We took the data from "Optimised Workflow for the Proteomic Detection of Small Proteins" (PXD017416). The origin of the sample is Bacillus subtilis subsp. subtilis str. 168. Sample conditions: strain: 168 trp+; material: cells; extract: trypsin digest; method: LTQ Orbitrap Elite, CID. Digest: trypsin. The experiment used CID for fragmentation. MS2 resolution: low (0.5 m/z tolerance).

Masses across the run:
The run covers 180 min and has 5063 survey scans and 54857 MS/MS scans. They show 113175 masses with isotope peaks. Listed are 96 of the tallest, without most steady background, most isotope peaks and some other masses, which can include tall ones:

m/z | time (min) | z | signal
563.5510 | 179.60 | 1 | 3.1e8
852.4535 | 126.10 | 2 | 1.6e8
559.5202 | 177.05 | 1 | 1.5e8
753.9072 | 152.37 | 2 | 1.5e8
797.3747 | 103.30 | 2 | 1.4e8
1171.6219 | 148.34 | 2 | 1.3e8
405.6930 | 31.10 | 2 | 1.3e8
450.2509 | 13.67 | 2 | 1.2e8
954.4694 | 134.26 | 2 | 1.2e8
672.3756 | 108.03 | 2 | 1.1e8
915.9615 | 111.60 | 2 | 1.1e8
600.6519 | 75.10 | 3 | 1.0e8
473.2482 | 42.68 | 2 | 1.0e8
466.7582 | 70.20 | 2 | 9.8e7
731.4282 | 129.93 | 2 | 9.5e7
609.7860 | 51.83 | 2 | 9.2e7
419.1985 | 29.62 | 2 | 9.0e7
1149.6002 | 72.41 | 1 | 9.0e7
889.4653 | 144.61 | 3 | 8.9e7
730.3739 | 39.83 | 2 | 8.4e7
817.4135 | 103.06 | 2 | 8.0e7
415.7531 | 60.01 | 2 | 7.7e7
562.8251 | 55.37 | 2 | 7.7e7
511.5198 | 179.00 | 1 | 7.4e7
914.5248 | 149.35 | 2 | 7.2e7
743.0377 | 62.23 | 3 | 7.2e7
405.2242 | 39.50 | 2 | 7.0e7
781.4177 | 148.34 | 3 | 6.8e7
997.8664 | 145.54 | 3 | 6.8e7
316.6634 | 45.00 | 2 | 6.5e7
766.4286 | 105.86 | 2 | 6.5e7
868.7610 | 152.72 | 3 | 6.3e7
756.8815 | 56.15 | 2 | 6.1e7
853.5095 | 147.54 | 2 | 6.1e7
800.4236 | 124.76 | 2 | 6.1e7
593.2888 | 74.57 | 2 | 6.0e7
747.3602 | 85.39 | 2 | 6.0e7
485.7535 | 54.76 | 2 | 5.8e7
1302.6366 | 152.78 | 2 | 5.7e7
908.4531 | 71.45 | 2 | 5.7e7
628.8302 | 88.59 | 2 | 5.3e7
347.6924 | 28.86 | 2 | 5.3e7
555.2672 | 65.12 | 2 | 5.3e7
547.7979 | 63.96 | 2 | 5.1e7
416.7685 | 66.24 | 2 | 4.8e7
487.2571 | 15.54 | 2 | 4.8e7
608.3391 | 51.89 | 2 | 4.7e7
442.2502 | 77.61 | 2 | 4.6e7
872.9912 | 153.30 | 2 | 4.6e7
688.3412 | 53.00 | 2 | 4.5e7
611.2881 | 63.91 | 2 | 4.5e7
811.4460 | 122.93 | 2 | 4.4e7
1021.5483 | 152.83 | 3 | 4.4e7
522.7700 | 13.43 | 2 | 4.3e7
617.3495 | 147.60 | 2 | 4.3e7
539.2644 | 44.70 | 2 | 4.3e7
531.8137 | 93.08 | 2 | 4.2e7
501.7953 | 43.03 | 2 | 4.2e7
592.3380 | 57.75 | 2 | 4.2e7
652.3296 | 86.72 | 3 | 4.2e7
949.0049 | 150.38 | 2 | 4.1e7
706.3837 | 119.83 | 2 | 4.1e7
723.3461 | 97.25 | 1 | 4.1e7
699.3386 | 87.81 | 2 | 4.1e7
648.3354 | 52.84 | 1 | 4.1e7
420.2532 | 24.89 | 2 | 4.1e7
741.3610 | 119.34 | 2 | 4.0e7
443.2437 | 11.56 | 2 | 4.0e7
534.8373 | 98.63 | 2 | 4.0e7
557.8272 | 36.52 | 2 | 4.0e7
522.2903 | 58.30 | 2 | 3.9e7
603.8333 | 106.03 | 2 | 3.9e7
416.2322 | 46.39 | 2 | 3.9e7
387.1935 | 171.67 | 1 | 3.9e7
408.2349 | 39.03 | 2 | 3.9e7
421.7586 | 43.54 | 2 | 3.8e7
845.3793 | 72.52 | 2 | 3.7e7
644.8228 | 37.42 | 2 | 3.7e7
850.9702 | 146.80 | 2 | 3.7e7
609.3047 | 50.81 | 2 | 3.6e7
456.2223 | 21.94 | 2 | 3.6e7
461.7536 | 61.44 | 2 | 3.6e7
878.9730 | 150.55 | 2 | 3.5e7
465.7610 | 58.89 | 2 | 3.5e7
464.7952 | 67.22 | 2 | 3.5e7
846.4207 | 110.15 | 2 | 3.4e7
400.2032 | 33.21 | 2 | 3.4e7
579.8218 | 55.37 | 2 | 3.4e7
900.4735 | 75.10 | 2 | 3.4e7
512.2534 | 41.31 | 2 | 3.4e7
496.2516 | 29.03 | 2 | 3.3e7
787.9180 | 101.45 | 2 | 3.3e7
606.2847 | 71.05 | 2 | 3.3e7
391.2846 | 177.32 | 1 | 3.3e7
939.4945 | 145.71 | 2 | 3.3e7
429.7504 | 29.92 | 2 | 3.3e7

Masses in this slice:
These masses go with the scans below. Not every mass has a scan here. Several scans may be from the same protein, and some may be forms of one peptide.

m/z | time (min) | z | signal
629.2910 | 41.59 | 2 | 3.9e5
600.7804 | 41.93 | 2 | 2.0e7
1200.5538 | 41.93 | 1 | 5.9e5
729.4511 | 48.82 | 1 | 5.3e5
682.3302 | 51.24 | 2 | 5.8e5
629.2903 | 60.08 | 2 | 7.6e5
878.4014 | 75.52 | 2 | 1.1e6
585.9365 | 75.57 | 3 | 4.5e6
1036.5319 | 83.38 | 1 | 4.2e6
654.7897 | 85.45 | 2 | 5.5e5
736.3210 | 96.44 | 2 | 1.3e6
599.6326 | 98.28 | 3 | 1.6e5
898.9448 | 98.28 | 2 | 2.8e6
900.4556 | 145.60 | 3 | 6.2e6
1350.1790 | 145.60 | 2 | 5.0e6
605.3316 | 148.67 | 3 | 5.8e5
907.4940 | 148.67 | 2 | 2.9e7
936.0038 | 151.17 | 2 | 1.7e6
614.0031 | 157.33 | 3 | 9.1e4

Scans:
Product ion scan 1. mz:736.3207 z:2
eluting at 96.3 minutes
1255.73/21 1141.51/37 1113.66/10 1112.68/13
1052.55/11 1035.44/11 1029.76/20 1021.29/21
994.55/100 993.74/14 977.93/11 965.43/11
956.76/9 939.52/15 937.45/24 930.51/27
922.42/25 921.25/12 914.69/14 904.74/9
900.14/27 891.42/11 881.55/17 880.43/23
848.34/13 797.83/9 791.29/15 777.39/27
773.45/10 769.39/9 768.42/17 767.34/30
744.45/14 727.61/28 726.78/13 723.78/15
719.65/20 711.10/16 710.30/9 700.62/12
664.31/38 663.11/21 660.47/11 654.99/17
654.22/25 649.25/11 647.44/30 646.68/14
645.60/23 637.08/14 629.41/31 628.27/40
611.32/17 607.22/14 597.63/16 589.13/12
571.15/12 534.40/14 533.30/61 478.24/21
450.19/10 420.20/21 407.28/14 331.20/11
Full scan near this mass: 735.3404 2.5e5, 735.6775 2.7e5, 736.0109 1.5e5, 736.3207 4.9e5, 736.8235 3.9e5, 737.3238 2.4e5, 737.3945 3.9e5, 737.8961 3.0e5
Top hit: SENFGC[+57.0215]LMITHY, almost certain, 99%
From: Vegetative protein 296 (sufC, P80866)
Ion assignments: 331.20 b3, 420.20 y3, 450.19 a4, 478.24 b4, 533.30 y4, 534.40 y4 isotope, 628.27 y10++, 664.31 y5, 727.61 parent-H2O++, 777.39 y6, 791.29 b7-NH3, 922.42 b8-NH3, 937.45 y7, 939.52 b8, 994.55 y8, 1035.44 b9-NH3, 1052.55 b9, 1141.51 y9

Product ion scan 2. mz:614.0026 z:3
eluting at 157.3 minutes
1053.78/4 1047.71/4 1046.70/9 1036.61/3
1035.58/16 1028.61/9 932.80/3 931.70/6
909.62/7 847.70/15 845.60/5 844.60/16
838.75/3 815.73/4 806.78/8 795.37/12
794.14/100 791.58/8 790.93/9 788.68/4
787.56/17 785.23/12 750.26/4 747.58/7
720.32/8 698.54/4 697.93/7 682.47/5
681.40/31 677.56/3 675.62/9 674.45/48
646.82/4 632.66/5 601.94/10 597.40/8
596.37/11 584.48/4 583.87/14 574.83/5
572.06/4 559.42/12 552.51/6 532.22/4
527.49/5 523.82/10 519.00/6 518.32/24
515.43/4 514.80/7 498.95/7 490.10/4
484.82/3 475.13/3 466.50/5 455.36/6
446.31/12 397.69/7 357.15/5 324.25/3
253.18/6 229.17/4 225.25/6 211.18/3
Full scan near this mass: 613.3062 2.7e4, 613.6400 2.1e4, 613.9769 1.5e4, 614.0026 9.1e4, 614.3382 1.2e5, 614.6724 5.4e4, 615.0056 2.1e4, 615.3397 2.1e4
Top hit: [+26.0157]-IAILDEIDSGLDIDALK, more likely than not, 80%
From: Vegetative protein 296 (sufC, P80866), if the peptide is right
Ion assignments: 211.18 b2, 324.25 b3, 446.31 y4, 455.36 b8++, 466.50 y9++, 498.95 b9++, 518.32 b10-H2O++, 523.82 y10++, 527.49 b10++, 552.51 b5, 559.42 y5, 583.87 b11++, 674.45 y6, 675.62 y6 isotope, 681.40 b6, 682.47 b6 isotope, 787.56 y7, 788.68 y7 isotope, 790.93 b15++, 815.73 y15++, 844.60 y8, 845.60 y8 isotope, 847.70 b16++, 909.62 b8, 931.70 y9, 932.80 y9 isotope, 1028.61 y10-H2O, 1035.58 b10-H2O, 1036.61 b10-H2O isotope, 1046.70 y10, 1047.71 y10 isotope, 1053.78 b10

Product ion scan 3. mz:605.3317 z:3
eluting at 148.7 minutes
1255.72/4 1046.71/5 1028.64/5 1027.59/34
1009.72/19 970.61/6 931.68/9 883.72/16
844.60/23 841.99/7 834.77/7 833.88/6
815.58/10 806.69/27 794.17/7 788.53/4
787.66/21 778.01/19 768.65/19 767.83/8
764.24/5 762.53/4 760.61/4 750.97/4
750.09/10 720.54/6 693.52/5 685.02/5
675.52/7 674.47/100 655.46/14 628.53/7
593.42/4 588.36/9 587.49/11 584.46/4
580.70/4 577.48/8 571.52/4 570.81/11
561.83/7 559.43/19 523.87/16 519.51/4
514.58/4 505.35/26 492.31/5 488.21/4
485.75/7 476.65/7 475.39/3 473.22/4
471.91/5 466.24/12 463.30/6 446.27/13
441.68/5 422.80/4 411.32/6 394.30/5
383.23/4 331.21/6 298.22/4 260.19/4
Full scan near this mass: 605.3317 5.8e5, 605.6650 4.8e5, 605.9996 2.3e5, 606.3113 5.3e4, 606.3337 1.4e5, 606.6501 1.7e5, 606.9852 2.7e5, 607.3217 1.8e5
Top hit: IAILDEIDSGLDIDALK, almost certain, 99%
From: Vegetative protein 296 (sufC, P80866)
Ion assignments: 260.19 y2, 298.22 b3, 331.21 y3, 411.32 b4, 422.80 y8++, 446.27 y4, 466.24 y9++, 505.35 b10-H2O++, 523.87 y10++, 559.43 y5, 570.81 b11++, 580.70 y11++, 628.53 b12++, 655.46 b6, 674.47 y6, 675.52 y6 isotope, 685.02 b13++, 750.09 y14-H2O++, 768.65 b7, 778.01 b15++, 787.66 y7, 788.53 y7 isotope, 806.69 y15-H2O++, 815.58 y15++, 834.77 b16++, 844.60 y8, 883.72 b8, 931.68 y9, 970.61 b9, 1027.59 b10, 1046.71 y10, 1255.72 b12

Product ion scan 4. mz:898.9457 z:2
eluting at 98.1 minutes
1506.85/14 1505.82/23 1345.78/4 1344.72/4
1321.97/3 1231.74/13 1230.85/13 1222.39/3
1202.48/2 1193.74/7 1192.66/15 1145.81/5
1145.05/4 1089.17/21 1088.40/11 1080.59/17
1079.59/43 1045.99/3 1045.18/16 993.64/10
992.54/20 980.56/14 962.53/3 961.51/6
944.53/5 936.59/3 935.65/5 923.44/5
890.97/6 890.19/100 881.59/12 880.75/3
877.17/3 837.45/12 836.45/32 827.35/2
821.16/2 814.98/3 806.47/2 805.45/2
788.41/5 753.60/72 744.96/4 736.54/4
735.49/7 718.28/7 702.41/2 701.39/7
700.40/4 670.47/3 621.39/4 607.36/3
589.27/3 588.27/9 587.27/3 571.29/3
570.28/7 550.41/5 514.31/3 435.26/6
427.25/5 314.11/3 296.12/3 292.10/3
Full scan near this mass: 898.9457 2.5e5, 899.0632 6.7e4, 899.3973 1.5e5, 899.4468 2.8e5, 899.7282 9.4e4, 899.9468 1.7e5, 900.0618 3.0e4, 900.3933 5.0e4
Top hit: QYPSEISGVTNADFLR, almost certain, 99%
From: Vegetative protein 296 (sufC, P80866)
Ion assignments: 292.10 b2, 435.26 y3, 550.41 y4, 587.27 b5-H2O, 588.27 b5-NH3, 589.27 b5-NH3 isotope, 621.39 y5, 700.40 b6-H2O, 701.39 b6-NH3, 702.41 b6-NH3 isotope, 735.49 y6, 736.54 y6 isotope, 753.60 y14++, 788.41 b7-NH3, 805.45 b7, 836.45 y7, 837.45 y7 isotope, 890.19 parent-H2O++, 935.65 y8, 936.59 y8 isotope, 944.53 b9-NH3, 961.51 b9, 962.53 b9 isotope, 992.54 y9, 993.64 y9 isotope, 1079.59 y10, 1080.59 y10 isotope, 1192.66 y11, 1193.74 y11 isotope, 1344.72 b13-H2O, 1505.82 y14, 1506.85 y14 isotope

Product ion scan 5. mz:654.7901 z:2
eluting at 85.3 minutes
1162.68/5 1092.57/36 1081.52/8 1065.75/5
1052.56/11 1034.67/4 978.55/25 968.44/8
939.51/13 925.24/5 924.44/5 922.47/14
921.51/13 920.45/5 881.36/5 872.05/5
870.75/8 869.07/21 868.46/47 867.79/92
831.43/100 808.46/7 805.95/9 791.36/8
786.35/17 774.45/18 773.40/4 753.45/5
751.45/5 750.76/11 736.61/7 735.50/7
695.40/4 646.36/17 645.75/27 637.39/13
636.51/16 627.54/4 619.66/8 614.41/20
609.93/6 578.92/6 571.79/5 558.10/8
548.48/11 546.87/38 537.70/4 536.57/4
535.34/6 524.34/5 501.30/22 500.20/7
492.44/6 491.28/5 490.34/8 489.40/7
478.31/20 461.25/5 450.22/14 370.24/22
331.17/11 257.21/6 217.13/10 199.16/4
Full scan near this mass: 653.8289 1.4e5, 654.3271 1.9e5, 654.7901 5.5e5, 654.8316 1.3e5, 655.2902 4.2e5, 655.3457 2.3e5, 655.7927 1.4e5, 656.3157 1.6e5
Against scan 1, the neutral mass is about 163.06 Da lighter. The peaks in common include scan 1's b3, b4, b8 and b9. Shifted by that mass: that scan's y3 to 257.21 (y2 here), y4 to 370.24 (y3 here), y5 to 501.30 (y4 here), y6 to 614.41 (y5 here), y7 to 774.45 (y6 here).
Top hit: SENFGC[+57.0215]LMITH, almost certain, 99%
From: Vegetative protein 296 (sufC, P80866)
Ion assignments: 199.16 b2-H2O, 217.13 b2, 257.21 y2, 331.17 b3, 370.24 y3, 450.22 a4, 461.25 b4-NH3, 478.31 b4, 501.30 y4, 535.34 b5, 546.87 y9++, 614.41 y5, 645.75 parent-H2O++, 695.40 b6, 774.45 y6, 791.36 b7-NH3, 808.46 b7, 831.43 y7, 921.51 b8-H2O, 922.47 b8-NH3, 939.51 b8, 978.55 y8, 1052.56 b9, 1092.57 y9

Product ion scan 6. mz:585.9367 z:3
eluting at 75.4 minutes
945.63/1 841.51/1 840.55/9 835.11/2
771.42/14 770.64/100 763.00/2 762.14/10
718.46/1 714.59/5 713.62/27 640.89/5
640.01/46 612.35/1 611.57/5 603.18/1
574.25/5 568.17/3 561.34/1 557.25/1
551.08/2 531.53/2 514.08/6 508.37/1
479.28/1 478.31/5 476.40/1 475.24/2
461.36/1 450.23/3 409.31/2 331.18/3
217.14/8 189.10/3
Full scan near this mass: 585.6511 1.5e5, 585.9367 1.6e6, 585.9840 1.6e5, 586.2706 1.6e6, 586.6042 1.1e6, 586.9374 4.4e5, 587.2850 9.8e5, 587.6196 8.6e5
Against scan 1, the neutral mass is about 284.16 Da heavier. Shared peaks include scan 1's b3 and b4. Shifted by that mass, divided by the ion's charge: that scan's y10++ to 770.64 (y12++ here).
Top hit: SENFGC[+57.0215]LMITHYQR, almost certain, 99%
From: Vegetative protein 296 (sufC, P80866)
Ion assignments: 189.10 a2, 217.14 b2, 331.18 b3, 450.23 a4, 478.31 b4, 479.28 b4 isotope, 514.08 y12+++, 531.53 y8++, 568.17 b10-H2O++, 611.57 y9++, 640.01 y10++, 713.62 y11++, 770.64 y12++

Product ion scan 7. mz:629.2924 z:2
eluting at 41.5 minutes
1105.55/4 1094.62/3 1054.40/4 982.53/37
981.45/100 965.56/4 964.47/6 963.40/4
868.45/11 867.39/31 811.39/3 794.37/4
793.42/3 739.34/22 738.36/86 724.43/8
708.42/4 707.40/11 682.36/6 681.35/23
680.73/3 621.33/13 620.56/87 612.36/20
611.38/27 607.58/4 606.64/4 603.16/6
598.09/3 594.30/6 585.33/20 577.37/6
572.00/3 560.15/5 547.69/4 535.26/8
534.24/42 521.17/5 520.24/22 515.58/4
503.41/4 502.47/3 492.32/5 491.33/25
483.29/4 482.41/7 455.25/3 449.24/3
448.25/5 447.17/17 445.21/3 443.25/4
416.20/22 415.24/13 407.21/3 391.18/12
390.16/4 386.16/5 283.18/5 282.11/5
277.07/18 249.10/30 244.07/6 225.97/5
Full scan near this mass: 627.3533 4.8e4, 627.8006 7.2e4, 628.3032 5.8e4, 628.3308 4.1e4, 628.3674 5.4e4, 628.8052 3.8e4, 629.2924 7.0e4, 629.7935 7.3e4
Top hit: YLNEGFSGGE[+57.0215]K, about even, 55%; else YLNEGFSGGEK[+57.0215], less likely, 20%
The fragments leave the site open.
From: Vegetative protein 296 (sufC, P80866), if the peptide is right
Ion assignments (first sequence): 249.10 a2, 277.07 b2, 390.16 y3, 391.18 b3, 447.17 y4, 448.25 y4 isotope, 491.33 y9++, 520.24 b4, 521.17 b4 isotope, 534.24 y5, 535.26 y5 isotope, 560.15 b5-NH3, 577.37 b5, 620.56 parent-H2O++, 681.35 y6, 682.36 y6 isotope, 707.40 b6-NH3, 708.42 b6-NH3 isotope, 724.43 b6, 738.36 y7, 739.34 y7 isotope, 793.42 b7-H2O, 794.37 b7-NH3, 811.39 b7, 867.39 y8, 963.40 y9-H2O, 964.47 y9-NH3, 965.56 y9-NH3 isotope, 981.45 y9, 982.53 y9 isotope, 1094.62 y10

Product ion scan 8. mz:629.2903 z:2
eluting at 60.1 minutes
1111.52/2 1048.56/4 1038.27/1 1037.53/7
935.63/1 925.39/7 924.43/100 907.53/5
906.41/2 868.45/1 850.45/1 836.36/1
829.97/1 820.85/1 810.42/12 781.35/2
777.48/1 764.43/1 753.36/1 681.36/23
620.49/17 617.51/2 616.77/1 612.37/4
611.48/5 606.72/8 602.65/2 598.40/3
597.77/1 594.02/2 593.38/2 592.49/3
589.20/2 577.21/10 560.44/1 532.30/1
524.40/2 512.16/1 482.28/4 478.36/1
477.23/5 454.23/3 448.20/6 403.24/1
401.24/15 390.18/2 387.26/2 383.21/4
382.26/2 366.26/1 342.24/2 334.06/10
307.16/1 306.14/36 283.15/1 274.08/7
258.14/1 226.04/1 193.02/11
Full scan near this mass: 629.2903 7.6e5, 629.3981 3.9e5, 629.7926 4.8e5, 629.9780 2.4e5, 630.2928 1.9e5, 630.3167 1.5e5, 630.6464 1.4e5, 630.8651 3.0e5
Top hit: [+57.0215]-YLNEGFSGGEK, more likely than not, 80%
From: Vegetative protein 296 (sufC, P80866), if the peptide is right
Ion assignments: 193.02 a1, 306.14 a2, 334.06 b2, 390.18 y4, 448.20 b3, 477.23 y5, 478.36 y5 isotope, 577.21 b4, 620.49 parent-H2O++, 681.36 y7, 781.35 b6, 810.42 y8, 924.43 y9, 925.39 b8, 1037.53 y10, 1111.52 b10

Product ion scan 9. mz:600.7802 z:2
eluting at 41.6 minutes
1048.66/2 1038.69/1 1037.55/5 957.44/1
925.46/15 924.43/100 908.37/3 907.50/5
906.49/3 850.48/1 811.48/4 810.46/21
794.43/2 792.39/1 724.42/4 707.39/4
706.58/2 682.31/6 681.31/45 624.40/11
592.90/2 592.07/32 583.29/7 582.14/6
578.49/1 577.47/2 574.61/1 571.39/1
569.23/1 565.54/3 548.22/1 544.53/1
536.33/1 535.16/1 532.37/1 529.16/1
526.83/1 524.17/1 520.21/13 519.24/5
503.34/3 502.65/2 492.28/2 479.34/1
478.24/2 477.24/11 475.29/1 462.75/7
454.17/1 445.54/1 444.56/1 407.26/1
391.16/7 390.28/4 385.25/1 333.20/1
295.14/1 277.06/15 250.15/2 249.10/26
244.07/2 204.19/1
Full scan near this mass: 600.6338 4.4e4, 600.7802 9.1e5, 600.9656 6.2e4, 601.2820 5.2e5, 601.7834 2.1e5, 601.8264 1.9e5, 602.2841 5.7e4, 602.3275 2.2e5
Top hit: YLNEGFSGGEK, almost certain, 99%
From: Vegetative protein 296 (sufC, P80866)
Ion assignments: 249.10 a2, 277.06 b2, 390.28 y4, 391.16 b3, 462.75 y9++, 477.24 y5, 478.24 y5 isotope, 503.34 b4-NH3, 519.24 y10++, 520.21 b4, 577.47 b5, 592.07 parent-H2O++, 624.40 y6, 681.31 y7, 682.31 y7 isotope, 707.39 b6-NH3, 724.42 b6, 810.46 y8, 906.49 y9-H2O, 924.43 y9

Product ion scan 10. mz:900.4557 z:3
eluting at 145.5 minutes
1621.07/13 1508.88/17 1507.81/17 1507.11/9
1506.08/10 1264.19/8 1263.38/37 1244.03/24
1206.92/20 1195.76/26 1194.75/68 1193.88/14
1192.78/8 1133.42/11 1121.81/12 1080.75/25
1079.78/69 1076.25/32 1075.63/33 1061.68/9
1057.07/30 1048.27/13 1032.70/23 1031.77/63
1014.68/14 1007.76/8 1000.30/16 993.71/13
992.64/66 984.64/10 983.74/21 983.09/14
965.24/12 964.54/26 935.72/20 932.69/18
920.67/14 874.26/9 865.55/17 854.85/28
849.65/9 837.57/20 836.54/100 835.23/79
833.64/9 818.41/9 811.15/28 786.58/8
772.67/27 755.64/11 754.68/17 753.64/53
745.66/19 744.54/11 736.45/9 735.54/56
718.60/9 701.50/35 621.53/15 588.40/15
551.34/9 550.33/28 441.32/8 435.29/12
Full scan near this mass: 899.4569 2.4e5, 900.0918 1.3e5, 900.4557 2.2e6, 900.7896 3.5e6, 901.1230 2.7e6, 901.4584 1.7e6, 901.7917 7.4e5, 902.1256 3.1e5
Against scan 4, the neutral mass is about 902.47 Da heavier. The peaks in common include that scan's y5, y6, y7, y8, y9, y10, y11 and y14++. Moved by the same mass: that scan's b2 to 1194.75 (b11 here).
Top hit: AQAGLFLAMQYPSEISGVTNADFLR, almost certain, 99%
From: Vegetative protein 296 (sufC, P80866)
Ion assignments: 435.29 y3, 441.32 b5, 550.33 y4, 551.34 y4 isotope, 588.40 b6, 621.53 y5, 701.50 b7, 735.54 y6, 736.45 y6 isotope, 744.54 a8 or y14-H2O++, 745.66 b14-H2O++, 753.64 y14++, 772.67 b8, 811.15 b15++, 835.23 y15++, 836.54 y7, 837.57 y7 isotope, 854.85 b16++, 874.26 b17-H2O++, 932.69 b18++, 935.72 y8, 964.54 y17++, 983.09 b19++, 992.64 y9, 993.71 y9 isotope, 1000.30 y18++, 1014.68 b10-NH3, 1061.68 y10-H2O, 1075.63 b21++, 1079.78 y10, 1080.75 y10 isotope, 1133.42 b22++, 1192.78 y11, 1194.75 b11, 1195.76 b11 isotope, 1206.92 b23++ or y22-NH3++, 1263.38 b24++, 1507.81 b14, 1508.88 b14 isotope, 1621.07 b15

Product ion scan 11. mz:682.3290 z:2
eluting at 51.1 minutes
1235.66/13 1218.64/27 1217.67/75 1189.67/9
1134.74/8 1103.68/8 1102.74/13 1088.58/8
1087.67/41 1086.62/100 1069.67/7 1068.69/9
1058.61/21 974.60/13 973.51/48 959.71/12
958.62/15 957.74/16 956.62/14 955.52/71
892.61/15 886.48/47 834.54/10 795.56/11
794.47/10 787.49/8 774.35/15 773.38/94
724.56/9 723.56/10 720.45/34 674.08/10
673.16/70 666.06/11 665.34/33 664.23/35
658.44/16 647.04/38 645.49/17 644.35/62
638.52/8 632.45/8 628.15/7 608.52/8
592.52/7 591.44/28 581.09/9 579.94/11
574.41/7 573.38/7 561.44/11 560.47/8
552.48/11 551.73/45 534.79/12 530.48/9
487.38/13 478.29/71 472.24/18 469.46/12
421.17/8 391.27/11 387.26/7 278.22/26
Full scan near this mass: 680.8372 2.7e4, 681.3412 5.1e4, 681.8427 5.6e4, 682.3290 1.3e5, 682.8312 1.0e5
Top hit: [+57.0215]-REEGDEISLMK, about even, 40%; else REE[+57.0215]GDEISLMK, less likely, 15%; else RE[+57.0215]EGDEISLMK, less likely, 10%
The fragments leave the site open.
From: Vegetative protein 296 (sufC, P80866), if the peptide is right
Ion assignments (first sequence): 278.22 y2, 387.26 b6++, 391.27 y3, 472.24 b3, 478.29 y4, 487.38 b8++, 573.38 y5-H2O, 574.41 y5-NH3, 591.44 y5, 592.52 y5 isotope, 644.35 b5, 645.49 b5 isotope, 673.16 parent-H2O++, 720.45 y6, 773.38 b6, 774.35 b6 isotope, 886.48 b7, 892.61 y8, 955.52 b8-H2O, 956.62 b8-H2O isotope, 973.51 b8, 974.60 b8 isotope, 1058.61 a9, 1086.62 b9, 1087.67 b9 isotope, 1189.67 a10, 1217.67 b10, 1218.64 b10 isotope

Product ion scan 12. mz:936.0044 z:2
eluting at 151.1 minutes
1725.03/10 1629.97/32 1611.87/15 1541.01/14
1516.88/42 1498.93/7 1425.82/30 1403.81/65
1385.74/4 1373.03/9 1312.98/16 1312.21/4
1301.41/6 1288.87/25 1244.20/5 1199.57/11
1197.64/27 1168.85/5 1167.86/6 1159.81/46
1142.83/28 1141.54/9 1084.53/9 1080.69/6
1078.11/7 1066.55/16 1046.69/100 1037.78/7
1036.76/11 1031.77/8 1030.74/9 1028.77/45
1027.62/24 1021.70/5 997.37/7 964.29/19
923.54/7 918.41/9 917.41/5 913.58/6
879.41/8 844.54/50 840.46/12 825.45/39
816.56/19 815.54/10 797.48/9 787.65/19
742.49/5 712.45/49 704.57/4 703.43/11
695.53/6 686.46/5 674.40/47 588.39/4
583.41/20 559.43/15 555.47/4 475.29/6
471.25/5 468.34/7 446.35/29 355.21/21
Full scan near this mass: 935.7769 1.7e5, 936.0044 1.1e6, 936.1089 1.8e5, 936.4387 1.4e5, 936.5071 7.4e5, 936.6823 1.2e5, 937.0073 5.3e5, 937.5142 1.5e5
Against scan 3, the neutral mass is about 57.02 Da heavier. Shared peaks include that scan's y4, y5, y6, y7, y8, y10 and y15++. Shifted by that mass: that scan's b3 to 355.21, b4 to 468.34, b6 to 712.45, b7 to 825.45, b9 to 1027.62.
Top hit: [+57.0215]-IAILDEIDSGLDIDALK, more likely than not, 75%
From: Vegetative protein 296 (sufC, P80866), if the peptide is right
Ion assignments: 355.21 b3, 446.35 y4, 468.34 b4, 555.47 a5, 559.43 y5, 583.41 b5, 674.40 y6, 695.53 b6-NH3, 712.45 b6, 787.65 y7, 797.48 a7, 815.54 y15++, 825.45 b7, 844.54 y8, 913.58 y9-H2O, 923.54 b8-NH3, 1027.62 b9, 1046.69 y10, 1066.55 b10-H2O, 1084.53 b10, 1159.81 y11, 1197.64 b11, 1288.87 y12, 1385.74 y13-H2O, 1403.81 y13, 1425.82 b13, 1498.93 y14-H2O, 1516.88 y14, 1541.01 b14, 1611.87 b15, 1629.97 y15, 1725.03 b16

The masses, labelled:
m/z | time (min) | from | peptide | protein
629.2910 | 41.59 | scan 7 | YLNEGFSGGE[+57.0215]K (uncertain) | sufC, if the peptide is right
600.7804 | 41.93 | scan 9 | YLNEGFSGGEK | sufC
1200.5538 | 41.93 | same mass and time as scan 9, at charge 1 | YLNEGFSGGEK | sufC
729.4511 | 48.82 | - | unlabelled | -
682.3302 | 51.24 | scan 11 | [+57.0215]-REEGDEISLMK (only a guess) | sufC, if the peptide is right
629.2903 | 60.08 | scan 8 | [+57.0215]-YLNEGFSGGEK (uncertain) | sufC, if the peptide is right
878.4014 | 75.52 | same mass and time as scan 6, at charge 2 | SENFGC[+57.0215]LMITHYQR | sufC
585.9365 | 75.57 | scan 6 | SENFGC[+57.0215]LMITHYQR | sufC
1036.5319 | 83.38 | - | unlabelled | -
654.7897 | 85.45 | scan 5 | SENFGC[+57.0215]LMITH | sufC
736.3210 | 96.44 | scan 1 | SENFGC[+57.0215]LMITHY | sufC
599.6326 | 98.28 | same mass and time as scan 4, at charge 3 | QYPSEISGVTNADFLR | sufC
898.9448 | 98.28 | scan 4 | QYPSEISGVTNADFLR | sufC
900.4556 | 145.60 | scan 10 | AQAGLFLAMQYPSEISGVTNADFLR | sufC
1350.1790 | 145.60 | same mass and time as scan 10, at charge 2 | AQAGLFLAMQYPSEISGVTNADFLR | sufC
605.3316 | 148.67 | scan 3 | IAILDEIDSGLDIDALK | sufC
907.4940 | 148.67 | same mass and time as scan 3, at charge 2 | IAILDEIDSGLDIDALK | sufC
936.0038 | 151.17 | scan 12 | [+57.0215]-IAILDEIDSGLDIDALK (uncertain) | sufC, if the peptide is right
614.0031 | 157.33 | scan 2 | [+26.0157]-IAILDEIDSGLDIDALK (uncertain) | sufC, if the peptide is right

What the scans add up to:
- Scans 1, 3, 4, 5, 6, 9 and 10: 7 peptides of Vegetative protein 296 (sufC, P80866). These scans cover residues 80-104, 143-153, 168-184 and 195-208 of its 261 residues. Scans 2, 7, 8, 11 and 12 may belong here too.